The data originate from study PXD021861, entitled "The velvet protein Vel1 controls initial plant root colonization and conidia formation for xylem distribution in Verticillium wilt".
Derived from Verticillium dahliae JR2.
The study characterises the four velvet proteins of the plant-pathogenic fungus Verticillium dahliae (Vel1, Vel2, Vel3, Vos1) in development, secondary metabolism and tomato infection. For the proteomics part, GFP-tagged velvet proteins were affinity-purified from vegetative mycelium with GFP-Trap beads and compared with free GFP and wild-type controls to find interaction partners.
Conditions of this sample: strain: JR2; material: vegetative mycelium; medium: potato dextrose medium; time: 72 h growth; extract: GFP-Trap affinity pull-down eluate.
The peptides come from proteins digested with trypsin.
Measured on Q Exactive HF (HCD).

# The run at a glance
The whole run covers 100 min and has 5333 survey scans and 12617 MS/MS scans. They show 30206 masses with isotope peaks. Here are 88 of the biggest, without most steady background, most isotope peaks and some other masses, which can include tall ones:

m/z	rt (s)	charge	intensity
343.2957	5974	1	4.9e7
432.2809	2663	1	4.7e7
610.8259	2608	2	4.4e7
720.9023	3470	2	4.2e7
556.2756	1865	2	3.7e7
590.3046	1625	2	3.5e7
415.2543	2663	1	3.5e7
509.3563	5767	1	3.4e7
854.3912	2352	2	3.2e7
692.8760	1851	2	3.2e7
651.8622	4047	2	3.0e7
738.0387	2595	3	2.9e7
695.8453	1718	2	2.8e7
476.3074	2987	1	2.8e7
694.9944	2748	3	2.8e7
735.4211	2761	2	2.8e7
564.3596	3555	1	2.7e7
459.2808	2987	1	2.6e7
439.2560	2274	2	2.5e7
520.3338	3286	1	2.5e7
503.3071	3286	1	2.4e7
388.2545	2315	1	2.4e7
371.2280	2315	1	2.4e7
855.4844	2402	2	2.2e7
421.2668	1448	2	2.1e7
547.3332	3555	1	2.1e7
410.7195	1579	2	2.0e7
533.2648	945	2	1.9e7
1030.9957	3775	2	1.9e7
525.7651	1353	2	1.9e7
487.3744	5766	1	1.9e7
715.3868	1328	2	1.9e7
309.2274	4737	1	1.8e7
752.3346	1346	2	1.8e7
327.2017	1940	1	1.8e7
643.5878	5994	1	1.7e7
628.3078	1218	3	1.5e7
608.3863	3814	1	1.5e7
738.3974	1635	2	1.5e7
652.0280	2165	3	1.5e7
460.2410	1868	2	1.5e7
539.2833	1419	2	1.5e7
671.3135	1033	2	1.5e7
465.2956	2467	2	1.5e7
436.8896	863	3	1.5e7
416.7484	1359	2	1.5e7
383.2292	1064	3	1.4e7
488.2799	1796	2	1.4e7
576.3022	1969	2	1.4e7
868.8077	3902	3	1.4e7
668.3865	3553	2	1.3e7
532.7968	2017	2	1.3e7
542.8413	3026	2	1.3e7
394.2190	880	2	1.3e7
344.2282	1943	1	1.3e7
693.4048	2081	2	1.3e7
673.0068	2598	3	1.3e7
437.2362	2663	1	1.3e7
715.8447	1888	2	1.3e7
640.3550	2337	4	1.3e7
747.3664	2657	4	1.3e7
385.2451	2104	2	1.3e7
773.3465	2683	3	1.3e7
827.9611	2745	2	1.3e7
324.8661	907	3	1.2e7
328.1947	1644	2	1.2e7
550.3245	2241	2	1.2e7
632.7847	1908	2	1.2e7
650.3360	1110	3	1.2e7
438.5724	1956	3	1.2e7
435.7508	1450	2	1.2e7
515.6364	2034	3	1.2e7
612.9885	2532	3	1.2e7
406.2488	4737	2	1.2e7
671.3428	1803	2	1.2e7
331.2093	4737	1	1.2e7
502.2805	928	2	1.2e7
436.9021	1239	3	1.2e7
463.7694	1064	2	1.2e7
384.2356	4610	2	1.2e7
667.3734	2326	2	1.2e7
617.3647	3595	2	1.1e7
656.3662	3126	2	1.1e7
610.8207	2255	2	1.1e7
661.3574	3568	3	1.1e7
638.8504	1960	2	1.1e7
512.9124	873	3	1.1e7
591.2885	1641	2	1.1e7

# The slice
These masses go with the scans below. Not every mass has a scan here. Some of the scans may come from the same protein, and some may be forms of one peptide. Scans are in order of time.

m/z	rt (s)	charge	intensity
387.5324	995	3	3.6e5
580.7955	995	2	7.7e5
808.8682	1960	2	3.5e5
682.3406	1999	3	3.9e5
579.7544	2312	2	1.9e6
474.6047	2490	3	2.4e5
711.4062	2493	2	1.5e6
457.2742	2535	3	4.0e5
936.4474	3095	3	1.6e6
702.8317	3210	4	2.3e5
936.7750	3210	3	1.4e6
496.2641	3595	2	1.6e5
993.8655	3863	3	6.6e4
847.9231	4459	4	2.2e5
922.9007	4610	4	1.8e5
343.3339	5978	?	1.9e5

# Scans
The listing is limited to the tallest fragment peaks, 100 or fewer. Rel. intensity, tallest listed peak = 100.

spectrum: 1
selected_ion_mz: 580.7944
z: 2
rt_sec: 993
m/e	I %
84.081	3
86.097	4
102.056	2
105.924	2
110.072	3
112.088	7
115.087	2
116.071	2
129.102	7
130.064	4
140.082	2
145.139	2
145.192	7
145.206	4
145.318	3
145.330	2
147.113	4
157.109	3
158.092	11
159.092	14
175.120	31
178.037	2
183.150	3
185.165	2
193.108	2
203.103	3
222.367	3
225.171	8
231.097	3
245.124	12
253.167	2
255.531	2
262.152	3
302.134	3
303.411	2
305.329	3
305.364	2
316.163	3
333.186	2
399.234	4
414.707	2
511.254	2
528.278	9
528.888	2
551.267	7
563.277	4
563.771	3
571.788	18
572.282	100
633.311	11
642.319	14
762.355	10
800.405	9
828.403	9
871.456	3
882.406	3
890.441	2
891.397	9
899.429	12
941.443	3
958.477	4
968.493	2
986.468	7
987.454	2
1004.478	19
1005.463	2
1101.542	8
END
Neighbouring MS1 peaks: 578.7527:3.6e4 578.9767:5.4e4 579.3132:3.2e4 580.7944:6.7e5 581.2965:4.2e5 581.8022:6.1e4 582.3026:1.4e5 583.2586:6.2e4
Call: RLEENWASR [99%]
Source protein: NADP-dependent oxidoreductase domain-containing protein (VDGE_30131, A0A444RN71)
Ions assigned: {"immonium L/I": 86.10, "immonium E": 102.06, "immonium R-NH3": 112.09, "y1-H2O": 157.11, "y1-NH3": 158.09, "immonium W": 159.09, "y1": 175.12, "y2-NH3": 245.12, "b2-NH3": 253.17, "y2": 262.15, "y3-NH3": 316.16, "y3": 333.19, "b3": 399.23, "b6(2+)": 414.71, "b4-NH3": 511.25, "b4": 528.28, "p-H2O(2+)": 571.79, "p-NH3(2+)": 572.28, "y5": 633.31, "b5": 642.32, "y6": 762.36, "a6": 800.41, "b6": 828.40, "b7-NH3": 882.41, "y7": 891.40, "b7": 899.43, "a8": 958.48, "b8": 986.47, "y8-NH3": 987.45, "y8": 1004.48}

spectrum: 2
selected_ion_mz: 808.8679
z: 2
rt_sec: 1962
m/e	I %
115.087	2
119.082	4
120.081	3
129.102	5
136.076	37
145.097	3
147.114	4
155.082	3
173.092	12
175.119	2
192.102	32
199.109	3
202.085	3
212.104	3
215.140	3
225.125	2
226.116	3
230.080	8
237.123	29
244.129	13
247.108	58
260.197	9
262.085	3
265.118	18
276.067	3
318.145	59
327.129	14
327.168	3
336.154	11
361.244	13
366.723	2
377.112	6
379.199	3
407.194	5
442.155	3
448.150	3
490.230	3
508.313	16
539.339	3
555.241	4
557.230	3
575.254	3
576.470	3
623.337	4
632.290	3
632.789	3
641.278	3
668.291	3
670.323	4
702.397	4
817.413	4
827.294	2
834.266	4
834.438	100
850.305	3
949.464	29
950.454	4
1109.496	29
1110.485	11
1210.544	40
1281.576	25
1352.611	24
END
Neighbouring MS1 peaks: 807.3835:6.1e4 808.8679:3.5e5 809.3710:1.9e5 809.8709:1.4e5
Call: YTAATC[+57.0215]DPNDFTLK [99%]
Source protein: Chitin synthase (BJF96_g7236, A0AA44WEM6)
Ions assigned: {"immonium F": 120.08, "y1-H2O": 129.10, "immonium Y": 136.08, "internal-TA-CO": 145.10, "y1": 147.11, "internal-TA-H2O": 155.08, "internal-TA": 173.09, "internal-PN": 212.10, "internal-TL": 215.14, "a2": 237.12, "internal-TAA": 244.13, "b2-H2O": 247.11, "y2": 260.20, "internal-TC[+57.0215]": 262.09, "b2": 265.12, "internal-C[+57.0215]D": 276.07, "b3-H2O": 318.15, "internal-DPN": 327.13, "b3": 336.15, "y3": 361.24, "internal-TC[+57.0215]D": 377.11, "a4": 379.20, "b4": 407.19, "internal-DPND": 442.16, "internal-ATC[+57.0215]D": 448.15, "b5-H2O": 490.23, "y4": 508.31, "y5": 623.34, "y11-H2O(2+)": 632.29, "y11-NH3(2+)": 632.79, "y12-NH3(2+)": 668.29, "y7-NH3": 817.41, "y7": 834.44, "y8": 949.46, "y9": 1109.50, "y10": 1210.54, "y11": 1281.58, "y12": 1352.61}

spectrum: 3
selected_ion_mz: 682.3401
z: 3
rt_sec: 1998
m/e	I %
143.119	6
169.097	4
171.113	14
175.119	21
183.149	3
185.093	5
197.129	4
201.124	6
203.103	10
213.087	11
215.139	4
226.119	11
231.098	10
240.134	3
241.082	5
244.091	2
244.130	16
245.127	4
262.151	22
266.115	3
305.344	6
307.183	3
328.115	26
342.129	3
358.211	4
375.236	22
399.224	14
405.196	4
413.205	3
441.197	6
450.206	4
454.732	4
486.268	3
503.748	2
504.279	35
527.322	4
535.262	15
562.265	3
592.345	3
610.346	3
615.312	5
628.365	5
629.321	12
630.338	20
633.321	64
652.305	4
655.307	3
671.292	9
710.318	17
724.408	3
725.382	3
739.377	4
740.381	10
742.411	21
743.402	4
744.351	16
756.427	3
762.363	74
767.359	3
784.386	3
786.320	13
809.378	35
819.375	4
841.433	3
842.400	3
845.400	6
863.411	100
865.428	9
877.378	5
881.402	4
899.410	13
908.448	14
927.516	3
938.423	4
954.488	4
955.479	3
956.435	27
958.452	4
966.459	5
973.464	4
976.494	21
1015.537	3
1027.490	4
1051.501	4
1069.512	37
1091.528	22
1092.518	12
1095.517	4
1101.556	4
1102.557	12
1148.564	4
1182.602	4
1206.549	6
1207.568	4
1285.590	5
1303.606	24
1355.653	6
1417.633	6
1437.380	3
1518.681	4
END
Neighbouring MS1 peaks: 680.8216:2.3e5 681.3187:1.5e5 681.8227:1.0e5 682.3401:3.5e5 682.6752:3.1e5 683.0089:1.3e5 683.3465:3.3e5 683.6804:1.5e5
Call: LGIDKTNPDDLTEEEISR [99%]
Source protein: C-1-tetrahydrofolate synthase, cytoplasmic (VDGE_01520, A0A444RVC0)
Ions assigned: {"a2": 143.12, "b2": 171.11, "y1": 175.12, "internal-PD-CO": 185.09, "internal-LT-H2O": 197.13, "internal-IS": 201.12, "internal-TE-CO": 203.10, "internal-PD": 213.09, "internal-LT": 215.14, "internal-TE": 231.10, "y4-NH3(2+)": 244.13, "y2-NH3": 245.13, "y2": 262.15, "internal-PDD": 328.12, "y3-NH3": 358.21, "y3": 375.24, "b4": 399.22, "internal-PDDL": 441.20, "y4-H2O": 486.27, "y4": 504.28, "b5": 527.32, "b10(2+)": 535.26, "y5-H2O": 615.31, "b6": 628.37, "y5": 633.32, "y11(2+)": 652.31, "internal-PDDLTE": 671.29, "b7-NH3": 725.38, "b7": 742.41, "y6-H2O": 744.35, "y6": 762.36, "y7-H2O": 845.40, "y7": 863.41, "y15(2+)": 881.40, "b9": 954.49, "y17(2+)": 966.46, "y8": 976.49, "b10-H2O": 1051.50, "b10": 1069.51, "y9": 1091.53, "b11": 1182.60, "y10": 1206.55, "y11-H2O": 1285.59, "y11": 1303.61, "y12": 1417.63, "y13": 1518.68}

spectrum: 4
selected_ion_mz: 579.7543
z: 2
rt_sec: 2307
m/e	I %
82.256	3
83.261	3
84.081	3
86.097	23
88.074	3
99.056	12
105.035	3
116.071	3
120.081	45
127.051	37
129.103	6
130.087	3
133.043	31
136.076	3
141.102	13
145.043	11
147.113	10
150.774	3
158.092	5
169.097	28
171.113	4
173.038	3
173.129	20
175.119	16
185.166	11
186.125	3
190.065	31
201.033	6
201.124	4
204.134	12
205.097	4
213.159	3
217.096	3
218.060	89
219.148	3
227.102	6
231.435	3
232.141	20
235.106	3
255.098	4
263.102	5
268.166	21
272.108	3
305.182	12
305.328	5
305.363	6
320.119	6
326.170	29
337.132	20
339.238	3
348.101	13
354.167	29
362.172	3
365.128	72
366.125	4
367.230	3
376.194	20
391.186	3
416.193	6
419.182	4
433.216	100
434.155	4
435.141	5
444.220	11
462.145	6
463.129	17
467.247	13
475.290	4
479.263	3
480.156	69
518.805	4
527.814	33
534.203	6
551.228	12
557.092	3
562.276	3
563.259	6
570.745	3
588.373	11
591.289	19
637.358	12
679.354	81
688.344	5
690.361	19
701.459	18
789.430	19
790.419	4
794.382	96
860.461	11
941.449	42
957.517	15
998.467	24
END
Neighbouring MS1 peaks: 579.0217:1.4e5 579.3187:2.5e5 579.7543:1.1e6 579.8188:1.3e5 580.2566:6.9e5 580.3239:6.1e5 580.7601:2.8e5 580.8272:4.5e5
Call: C[+57.0215]GFDVFGGSGR [99%]
Source protein: NADP-dependent oxidoreductase domain-containing protein (VDGE_30131, A0A444RN71)
Ions assigned: {"immonium F": 120.08, "a1": 133.04, "y1-NH3": 158.09, "y1": 175.12, "a2": 190.07, "internal-GF": 205.10, "b2": 218.06, "y2": 232.14, "internal-FD-CO": 235.11, "internal-FD": 263.10, "a3": 337.13, "internal-FDV": 362.17, "b3": 365.13, "y4": 376.19, "y5-NH3": 416.19, "y5": 433.22, "b4-H2O": 462.15, "b4": 480.16, "y6-H2O": 562.28, "y6-NH3": 563.26, "p-H2O(2+)": 570.75, "y7": 679.35, "y8": 794.38, "y9": 941.45, "y10": 998.47}

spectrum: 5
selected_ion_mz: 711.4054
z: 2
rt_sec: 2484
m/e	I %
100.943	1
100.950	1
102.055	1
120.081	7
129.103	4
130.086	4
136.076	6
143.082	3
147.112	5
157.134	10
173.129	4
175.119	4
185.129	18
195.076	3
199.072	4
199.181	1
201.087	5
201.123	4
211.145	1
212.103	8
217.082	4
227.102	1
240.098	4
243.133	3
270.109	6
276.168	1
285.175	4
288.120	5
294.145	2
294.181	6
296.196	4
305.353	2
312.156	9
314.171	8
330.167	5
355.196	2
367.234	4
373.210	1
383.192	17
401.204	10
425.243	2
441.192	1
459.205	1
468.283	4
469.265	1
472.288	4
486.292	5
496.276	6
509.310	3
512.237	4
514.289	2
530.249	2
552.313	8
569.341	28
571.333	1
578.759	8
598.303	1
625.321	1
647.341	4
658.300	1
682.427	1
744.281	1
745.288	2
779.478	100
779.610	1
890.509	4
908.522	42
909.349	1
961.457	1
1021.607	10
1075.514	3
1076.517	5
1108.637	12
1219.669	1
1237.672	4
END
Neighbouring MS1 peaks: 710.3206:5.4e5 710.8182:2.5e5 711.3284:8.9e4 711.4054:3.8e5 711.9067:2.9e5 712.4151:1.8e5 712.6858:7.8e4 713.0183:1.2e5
Call: LAESIEPLPPVTR [99%]
Source protein: RNA polymerase II degradation factor 1 (BJF96_g7693, A0AA44WD98)
Ions assigned: {"immonium E": 102.06, "a2": 157.13, "internal-SI-CO": 173.13, "y1": 175.12, "b2": 185.13, "internal-ES-H2O": 199.07, "internal-AE": 201.09, "internal-SI": 201.12, "internal-PL": 211.15, "internal-ES": 217.08, "internal-EP": 227.10, "internal-IE": 243.13, "internal-AES-H2O": 270.11, "y2": 276.17, "internal-AES": 288.12, "internal-PPV": 294.18, "internal-ESI-H2O": 312.16, "b3": 314.17, "internal-ESI": 330.17, "a4": 373.21, "b4-H2O": 383.19, "b4": 401.20, "y4": 472.29, "a5": 486.29, "b5-H2O": 496.28, "b5": 514.29, "y5-NH3": 552.31, "y5": 569.34, "b6-H2O": 625.32, "y6": 682.43, "y7": 779.48, "y8-H2O": 890.51, "y8": 908.52, "y9": 1021.61, "y10": 1108.64, "y11-H2O": 1219.67, "y11": 1237.67}

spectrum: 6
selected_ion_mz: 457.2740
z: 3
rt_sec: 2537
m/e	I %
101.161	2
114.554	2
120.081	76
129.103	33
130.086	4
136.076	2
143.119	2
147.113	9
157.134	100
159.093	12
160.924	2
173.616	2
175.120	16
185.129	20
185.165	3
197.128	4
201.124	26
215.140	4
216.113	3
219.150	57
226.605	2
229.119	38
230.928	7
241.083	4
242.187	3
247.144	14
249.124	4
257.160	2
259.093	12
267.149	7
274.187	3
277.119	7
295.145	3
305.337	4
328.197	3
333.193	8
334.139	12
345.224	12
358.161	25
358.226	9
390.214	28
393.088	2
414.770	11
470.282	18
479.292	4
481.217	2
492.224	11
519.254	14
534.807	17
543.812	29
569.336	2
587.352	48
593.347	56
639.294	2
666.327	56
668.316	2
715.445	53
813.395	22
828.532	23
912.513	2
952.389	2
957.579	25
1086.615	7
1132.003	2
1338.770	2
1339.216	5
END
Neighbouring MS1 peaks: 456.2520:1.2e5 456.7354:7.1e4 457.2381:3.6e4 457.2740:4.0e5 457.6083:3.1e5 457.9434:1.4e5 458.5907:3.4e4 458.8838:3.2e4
Call: AIVEEIKELAVR [99%]
Source protein: NADP-dependent oxidoreductase domain-containing protein (VDGE_30131, A0A444RN71)
Ions assigned: {"a2": 157.13, "y1": 175.12, "b2": 185.13, "internal-VE-CO": 201.12, "internal-VE": 229.12, "internal-EE-H2O": 241.08, "internal-IK": 242.19, "y2-NH3": 257.16, "internal-EE": 259.09, "y2": 274.19, "y3-NH3": 328.20, "y3": 345.22, "internal-VEE": 358.16, "y6(2+)": 358.23, "y7(2+)": 414.77, "y8-H2O(2+)": 470.28, "y8(2+)": 479.29, "y9-H2O(2+)": 534.81, "y9(2+)": 543.81, "y5-H2O": 569.34, "y5": 587.35, "y10(2+)": 593.35, "y6": 715.45, "y7": 828.53, "b8": 912.51, "y8": 957.58, "y9": 1086.62}
Further peaks fit a co-eluting peptide: VFFEGWK, 2+, precursor 456.74. Ions: y1 147.11, b2 247.14, y2 333.19, y3 390.21, y4 519.25, y5 666.33, y6 813.40

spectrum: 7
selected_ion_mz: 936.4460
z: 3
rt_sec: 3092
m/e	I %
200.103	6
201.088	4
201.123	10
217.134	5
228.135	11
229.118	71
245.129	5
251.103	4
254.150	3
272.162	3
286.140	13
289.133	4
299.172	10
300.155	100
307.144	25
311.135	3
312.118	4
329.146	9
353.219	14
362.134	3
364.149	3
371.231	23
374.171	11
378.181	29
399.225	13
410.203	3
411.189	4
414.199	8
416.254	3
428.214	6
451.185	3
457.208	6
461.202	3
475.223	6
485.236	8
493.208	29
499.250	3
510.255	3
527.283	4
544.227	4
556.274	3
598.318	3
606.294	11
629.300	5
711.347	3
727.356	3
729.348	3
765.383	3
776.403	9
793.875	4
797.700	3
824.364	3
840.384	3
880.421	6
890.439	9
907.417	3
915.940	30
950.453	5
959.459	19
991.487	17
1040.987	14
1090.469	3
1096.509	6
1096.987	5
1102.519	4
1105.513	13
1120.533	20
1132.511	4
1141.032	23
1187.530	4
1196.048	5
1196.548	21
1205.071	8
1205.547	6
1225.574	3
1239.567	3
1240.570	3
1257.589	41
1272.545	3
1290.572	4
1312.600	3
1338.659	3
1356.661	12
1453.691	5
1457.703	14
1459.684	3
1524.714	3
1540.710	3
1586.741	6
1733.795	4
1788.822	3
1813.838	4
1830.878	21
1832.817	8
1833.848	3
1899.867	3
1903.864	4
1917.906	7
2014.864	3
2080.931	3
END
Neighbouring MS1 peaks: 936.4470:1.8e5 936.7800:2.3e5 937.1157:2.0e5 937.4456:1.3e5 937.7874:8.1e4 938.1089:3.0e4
Call: IDAVQAEYSPFETVHETNGLIDAC[+57.0215]K [99%]
Source protein: NADP-dependent oxidoreductase domain-containing protein (VDGE_30131, A0A444RN71)
Ions assigned: {"internal-QA": 200.10, "internal-AE": 201.09, "a2": 201.12, "internal-PF-CO": 217.13, "internal-VQ": 228.14, "b2": 229.12, "internal-PF": 245.13, "internal-YS": 251.10, "a3": 272.16, "internal-DAV": 286.14, "y2-H2O": 289.13, "internal-AVQ": 299.17, "b3": 300.16, "y2": 307.14, "internal-QAE-H2O": 311.14, "internal-QAE": 329.15, "internal-AEY": 364.15, "a4": 371.23, "internal-PFE": 374.17, "y3": 378.18, "b4": 399.23, "internal-DAVQ": 414.20, "internal-VQAE": 428.21, "internal-AEYS": 451.19, "internal-SPFE": 461.20, "internal-PFET": 475.22, "y4": 493.21, "b5-NH3": 510.26, "b5": 527.28, "b6": 598.32, "y5": 606.29, "y11(2+)": 629.30, "internal-PFETVH": 711.35, "b7": 727.36, "y13(2+)": 729.35, "y7": 776.40, "y14(2+)": 793.88, "b8": 890.44, "y16-NH3(2+)": 907.42, "y16(2+)": 915.94, "b17-H2O(2+)": 950.45, "b17(2+)": 959.46, "y9": 991.49, "y18(2+)": 1040.99, "y19-H2O(2+)": 1096.51, "y19-NH3(2+)": 1096.99, "y10-H2O": 1102.52, "y19(2+)": 1105.51, "y10": 1120.53, "y20-NH3(2+)": 1132.51, "y20(2+)": 1141.03, "y21-H2O(2+)": 1196.05, "y21-NH3(2+)": 1196.55, "y21(2+)": 1205.07, "y11-H2O": 1239.57, "y11-NH3": 1240.57, "y11": 1257.59, "y12-H2O": 1338.66, "y12": 1356.66, "y13": 1457.70, "y14": 1586.74, "y15": 1733.80, "y16-NH3": 1813.84, "y16": 1830.88, "b17-H2O": 1899.87, "b17": 1917.91, "y18": 2080.93}

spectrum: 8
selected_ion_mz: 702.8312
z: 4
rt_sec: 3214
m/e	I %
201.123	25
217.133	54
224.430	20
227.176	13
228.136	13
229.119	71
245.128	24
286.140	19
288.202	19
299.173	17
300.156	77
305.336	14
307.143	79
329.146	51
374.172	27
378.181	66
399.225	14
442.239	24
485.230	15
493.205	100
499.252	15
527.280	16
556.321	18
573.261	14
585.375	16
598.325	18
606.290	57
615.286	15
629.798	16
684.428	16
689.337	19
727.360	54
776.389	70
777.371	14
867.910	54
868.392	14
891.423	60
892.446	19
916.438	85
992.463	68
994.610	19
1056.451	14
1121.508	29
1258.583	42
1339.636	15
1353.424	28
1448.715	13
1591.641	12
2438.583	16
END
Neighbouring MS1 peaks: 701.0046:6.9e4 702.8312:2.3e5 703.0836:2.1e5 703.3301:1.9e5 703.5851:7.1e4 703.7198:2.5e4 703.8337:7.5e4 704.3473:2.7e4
Compared with scan 7, the neutral mass is about 0.98 Da heavier. The peaks in common include scan 7's b5, b6, b7, y2, y3, y4, y5 and y7. Moved by the same mass, divided by the ion's charge: scan 7's y9 to 992.46, y10 to 1121.51, y11 to 1258.58, y11(2+) to 629.80, y16(2+) to 916.44.
Call: IDAVQAEYSPFETVHETN[+0.9840]GLIDAC[+57.0215]K [98%]
Source protein: NADP-dependent oxidoreductase domain-containing protein (VDGE_30131, A0A444RN71)
Ions assigned: {"a2": 201.12, "internal-PF-CO": 217.13, "internal-LI": 227.18, "internal-VQ": 228.14, "b2": 229.12, "internal-PF": 245.13, "internal-DAV": 286.14, "internal-AVQ": 299.17, "b3": 300.16, "y2": 307.14, "internal-QAE": 329.15, "internal-PFE": 374.17, "y3": 378.18, "b4": 399.23, "y4": 493.21, "b5": 527.28, "b6": 598.33, "y5": 606.29, "y11(2+)": 629.80, "b7": 727.36, "y7": 776.39, "y15(2+)": 867.91, "y8": 891.42, "y16(2+)": 916.44, "y9": 992.46, "y10": 1121.51, "y11": 1258.58, "y12-H2O": 1339.64}

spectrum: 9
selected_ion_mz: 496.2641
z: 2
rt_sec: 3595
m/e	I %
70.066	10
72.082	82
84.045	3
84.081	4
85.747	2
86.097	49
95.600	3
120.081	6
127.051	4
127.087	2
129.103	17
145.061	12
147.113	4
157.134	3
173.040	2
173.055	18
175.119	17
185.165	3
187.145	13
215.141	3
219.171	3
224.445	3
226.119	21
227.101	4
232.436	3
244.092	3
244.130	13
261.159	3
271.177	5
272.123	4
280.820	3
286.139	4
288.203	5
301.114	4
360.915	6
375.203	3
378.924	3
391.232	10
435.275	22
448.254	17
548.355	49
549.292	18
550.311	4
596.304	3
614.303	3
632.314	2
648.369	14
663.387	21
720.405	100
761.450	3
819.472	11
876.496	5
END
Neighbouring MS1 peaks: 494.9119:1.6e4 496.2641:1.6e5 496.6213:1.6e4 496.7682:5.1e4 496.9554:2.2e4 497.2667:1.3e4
Call: DGRKSATTR [40%]
Source protein: Uncharacterized protein (BJF96_g9653, A0AA44W8V9), if the peptide is right
Ions assigned: {"immonium K-NH3": 84.08, "a2": 145.06, "b2": 173.06, "y1": 175.12, "y4": 448.25, "y6": 663.39, "y7": 819.47, "y8": 876.50}

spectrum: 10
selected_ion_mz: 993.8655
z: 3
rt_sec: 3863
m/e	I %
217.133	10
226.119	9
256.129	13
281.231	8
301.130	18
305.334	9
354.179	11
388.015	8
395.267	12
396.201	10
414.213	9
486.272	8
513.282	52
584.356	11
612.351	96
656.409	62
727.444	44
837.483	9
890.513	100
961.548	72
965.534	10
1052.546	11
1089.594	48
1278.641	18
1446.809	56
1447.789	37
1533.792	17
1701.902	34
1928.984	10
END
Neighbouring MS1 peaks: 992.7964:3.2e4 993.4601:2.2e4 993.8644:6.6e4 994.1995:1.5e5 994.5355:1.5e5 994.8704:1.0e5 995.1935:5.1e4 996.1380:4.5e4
Call: HYIVVPQQSPEPASPFLQAYAPSLLAR [99%]
Source protein: Subunit of the RNA polymerase II mediator complex (BJF96_g8644, A0AA45AIL4)
Ions assigned: {"internal-PQ": 226.12, "internal-PAS": 256.13, "b2": 301.13, "internal-PQQ": 354.18, "b3-H2O": 396.20, "b3": 414.21, "internal-PFLQ": 486.27, "b4": 513.28, "a5": 584.36, "b5": 612.35, "y6": 656.41, "y7": 727.44, "y8": 890.51, "y9": 961.55, "b8": 965.53, "b9": 1052.55, "y10": 1089.59, "b11": 1278.64, "y13": 1446.81, "b14": 1533.79}

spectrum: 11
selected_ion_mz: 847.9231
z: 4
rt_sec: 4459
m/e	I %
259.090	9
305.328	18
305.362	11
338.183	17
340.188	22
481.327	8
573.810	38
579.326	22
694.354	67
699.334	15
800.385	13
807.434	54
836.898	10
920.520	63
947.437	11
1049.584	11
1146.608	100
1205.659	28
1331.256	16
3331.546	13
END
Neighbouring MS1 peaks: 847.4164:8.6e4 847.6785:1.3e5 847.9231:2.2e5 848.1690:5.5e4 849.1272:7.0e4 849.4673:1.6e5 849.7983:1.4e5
Call: AAEEANIQC[+57.0215]ELLHFPSTISEPELLDQIYR picked at isotope +2 [90%]
Source protein: C-1-tetrahydrofolate synthase, cytoplasmic (VDGE_01520, A0A444RVC0)
Ions assigned: {"y2": 338.18, "internal-PEL": 340.19, "y9(2+)": 573.81, "y4": 579.33, "y5": 694.35, "b7": 699.33, "y6": 807.43, "y7": 920.52, "b17-H2O(2+)": 947.44, "y9": 1146.61}

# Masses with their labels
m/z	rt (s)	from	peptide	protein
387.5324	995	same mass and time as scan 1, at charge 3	RLEENWASR	NADP-dependent oxidoreductase domain-containing protein (A0A444RN71)
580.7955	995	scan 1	RLEENWASR	NADP-dependent oxidoreductase domain-containing protein (A0A444RN71)
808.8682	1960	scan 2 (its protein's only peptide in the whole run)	YTAATC[+57.0215]DPNDFTLK	Chitin synthase (A0AA44WEM6) (rests on one peptide)
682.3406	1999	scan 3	LGIDKTNPDDLTEEEISR	C-1-tetrahydrofolate synthase, cytoplasmic (A0A444RVC0)
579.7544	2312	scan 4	C[+57.0215]GFDVFGGSGR	NADP-dependent oxidoreductase domain-containing protein (A0A444RN71)
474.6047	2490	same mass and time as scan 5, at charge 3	LAESIEPLPPVTR	RNA polymerase II degradation factor 1 (A0AA44WD98)
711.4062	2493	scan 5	LAESIEPLPPVTR	RNA polymerase II degradation factor 1 (A0AA44WD98)
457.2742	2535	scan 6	AIVEEIKELAVR	NADP-dependent oxidoreductase domain-containing protein (A0A444RN71)
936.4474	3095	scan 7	IDAVQAEYSPFETVHETNGLIDAC[+57.0215]K	NADP-dependent oxidoreductase domain-containing protein (A0A444RN71)
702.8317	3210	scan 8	IDAVQAEYSPFETVHETN[+0.9840]GLIDAC[+57.0215]K	NADP-dependent oxidoreductase domain-containing protein (A0A444RN71)
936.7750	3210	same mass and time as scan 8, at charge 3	IDAVQAEYSPFETVHETN[+0.9840]GLIDAC[+57.0215]K	NADP-dependent oxidoreductase domain-containing protein (A0A444RN71)
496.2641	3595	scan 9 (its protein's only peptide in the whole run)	DGRKSATTR (only a guess)	Uncharacterized protein (A0AA44W8V9), if the peptide is right (rests on one peptide)
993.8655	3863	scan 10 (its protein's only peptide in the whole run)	HYIVVPQQSPEPASPFLQAYAPSLLAR	Subunit of the RNA polymerase II mediator complex (A0AA45AIL4) (rests on one peptide)
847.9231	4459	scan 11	AAEEANIQC[+57.0215]ELLHFPSTISEPELLDQIYR picked at isotope +2	C-1-tetrahydrofolate synthase, cytoplasmic (A0A444RVC0)
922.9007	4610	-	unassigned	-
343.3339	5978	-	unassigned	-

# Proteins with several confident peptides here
- Scans 1, 4, 6, 7 and 8: 4 peptides of NADP-dependent oxidoreductase domain-containing protein (VDGE_30131, A0A444RN71). These scans cover residues 84-94, 169-193, 244-255 and 284-292 of its 328 residues.
- Scans 3 and 11: 2 peptides of C-1-tetrahydrofolate synthase, cytoplasmic (VDGE_01520, A0A444RVC0). These scans cover residues 144-172 and 581-598 of its 1025 residues.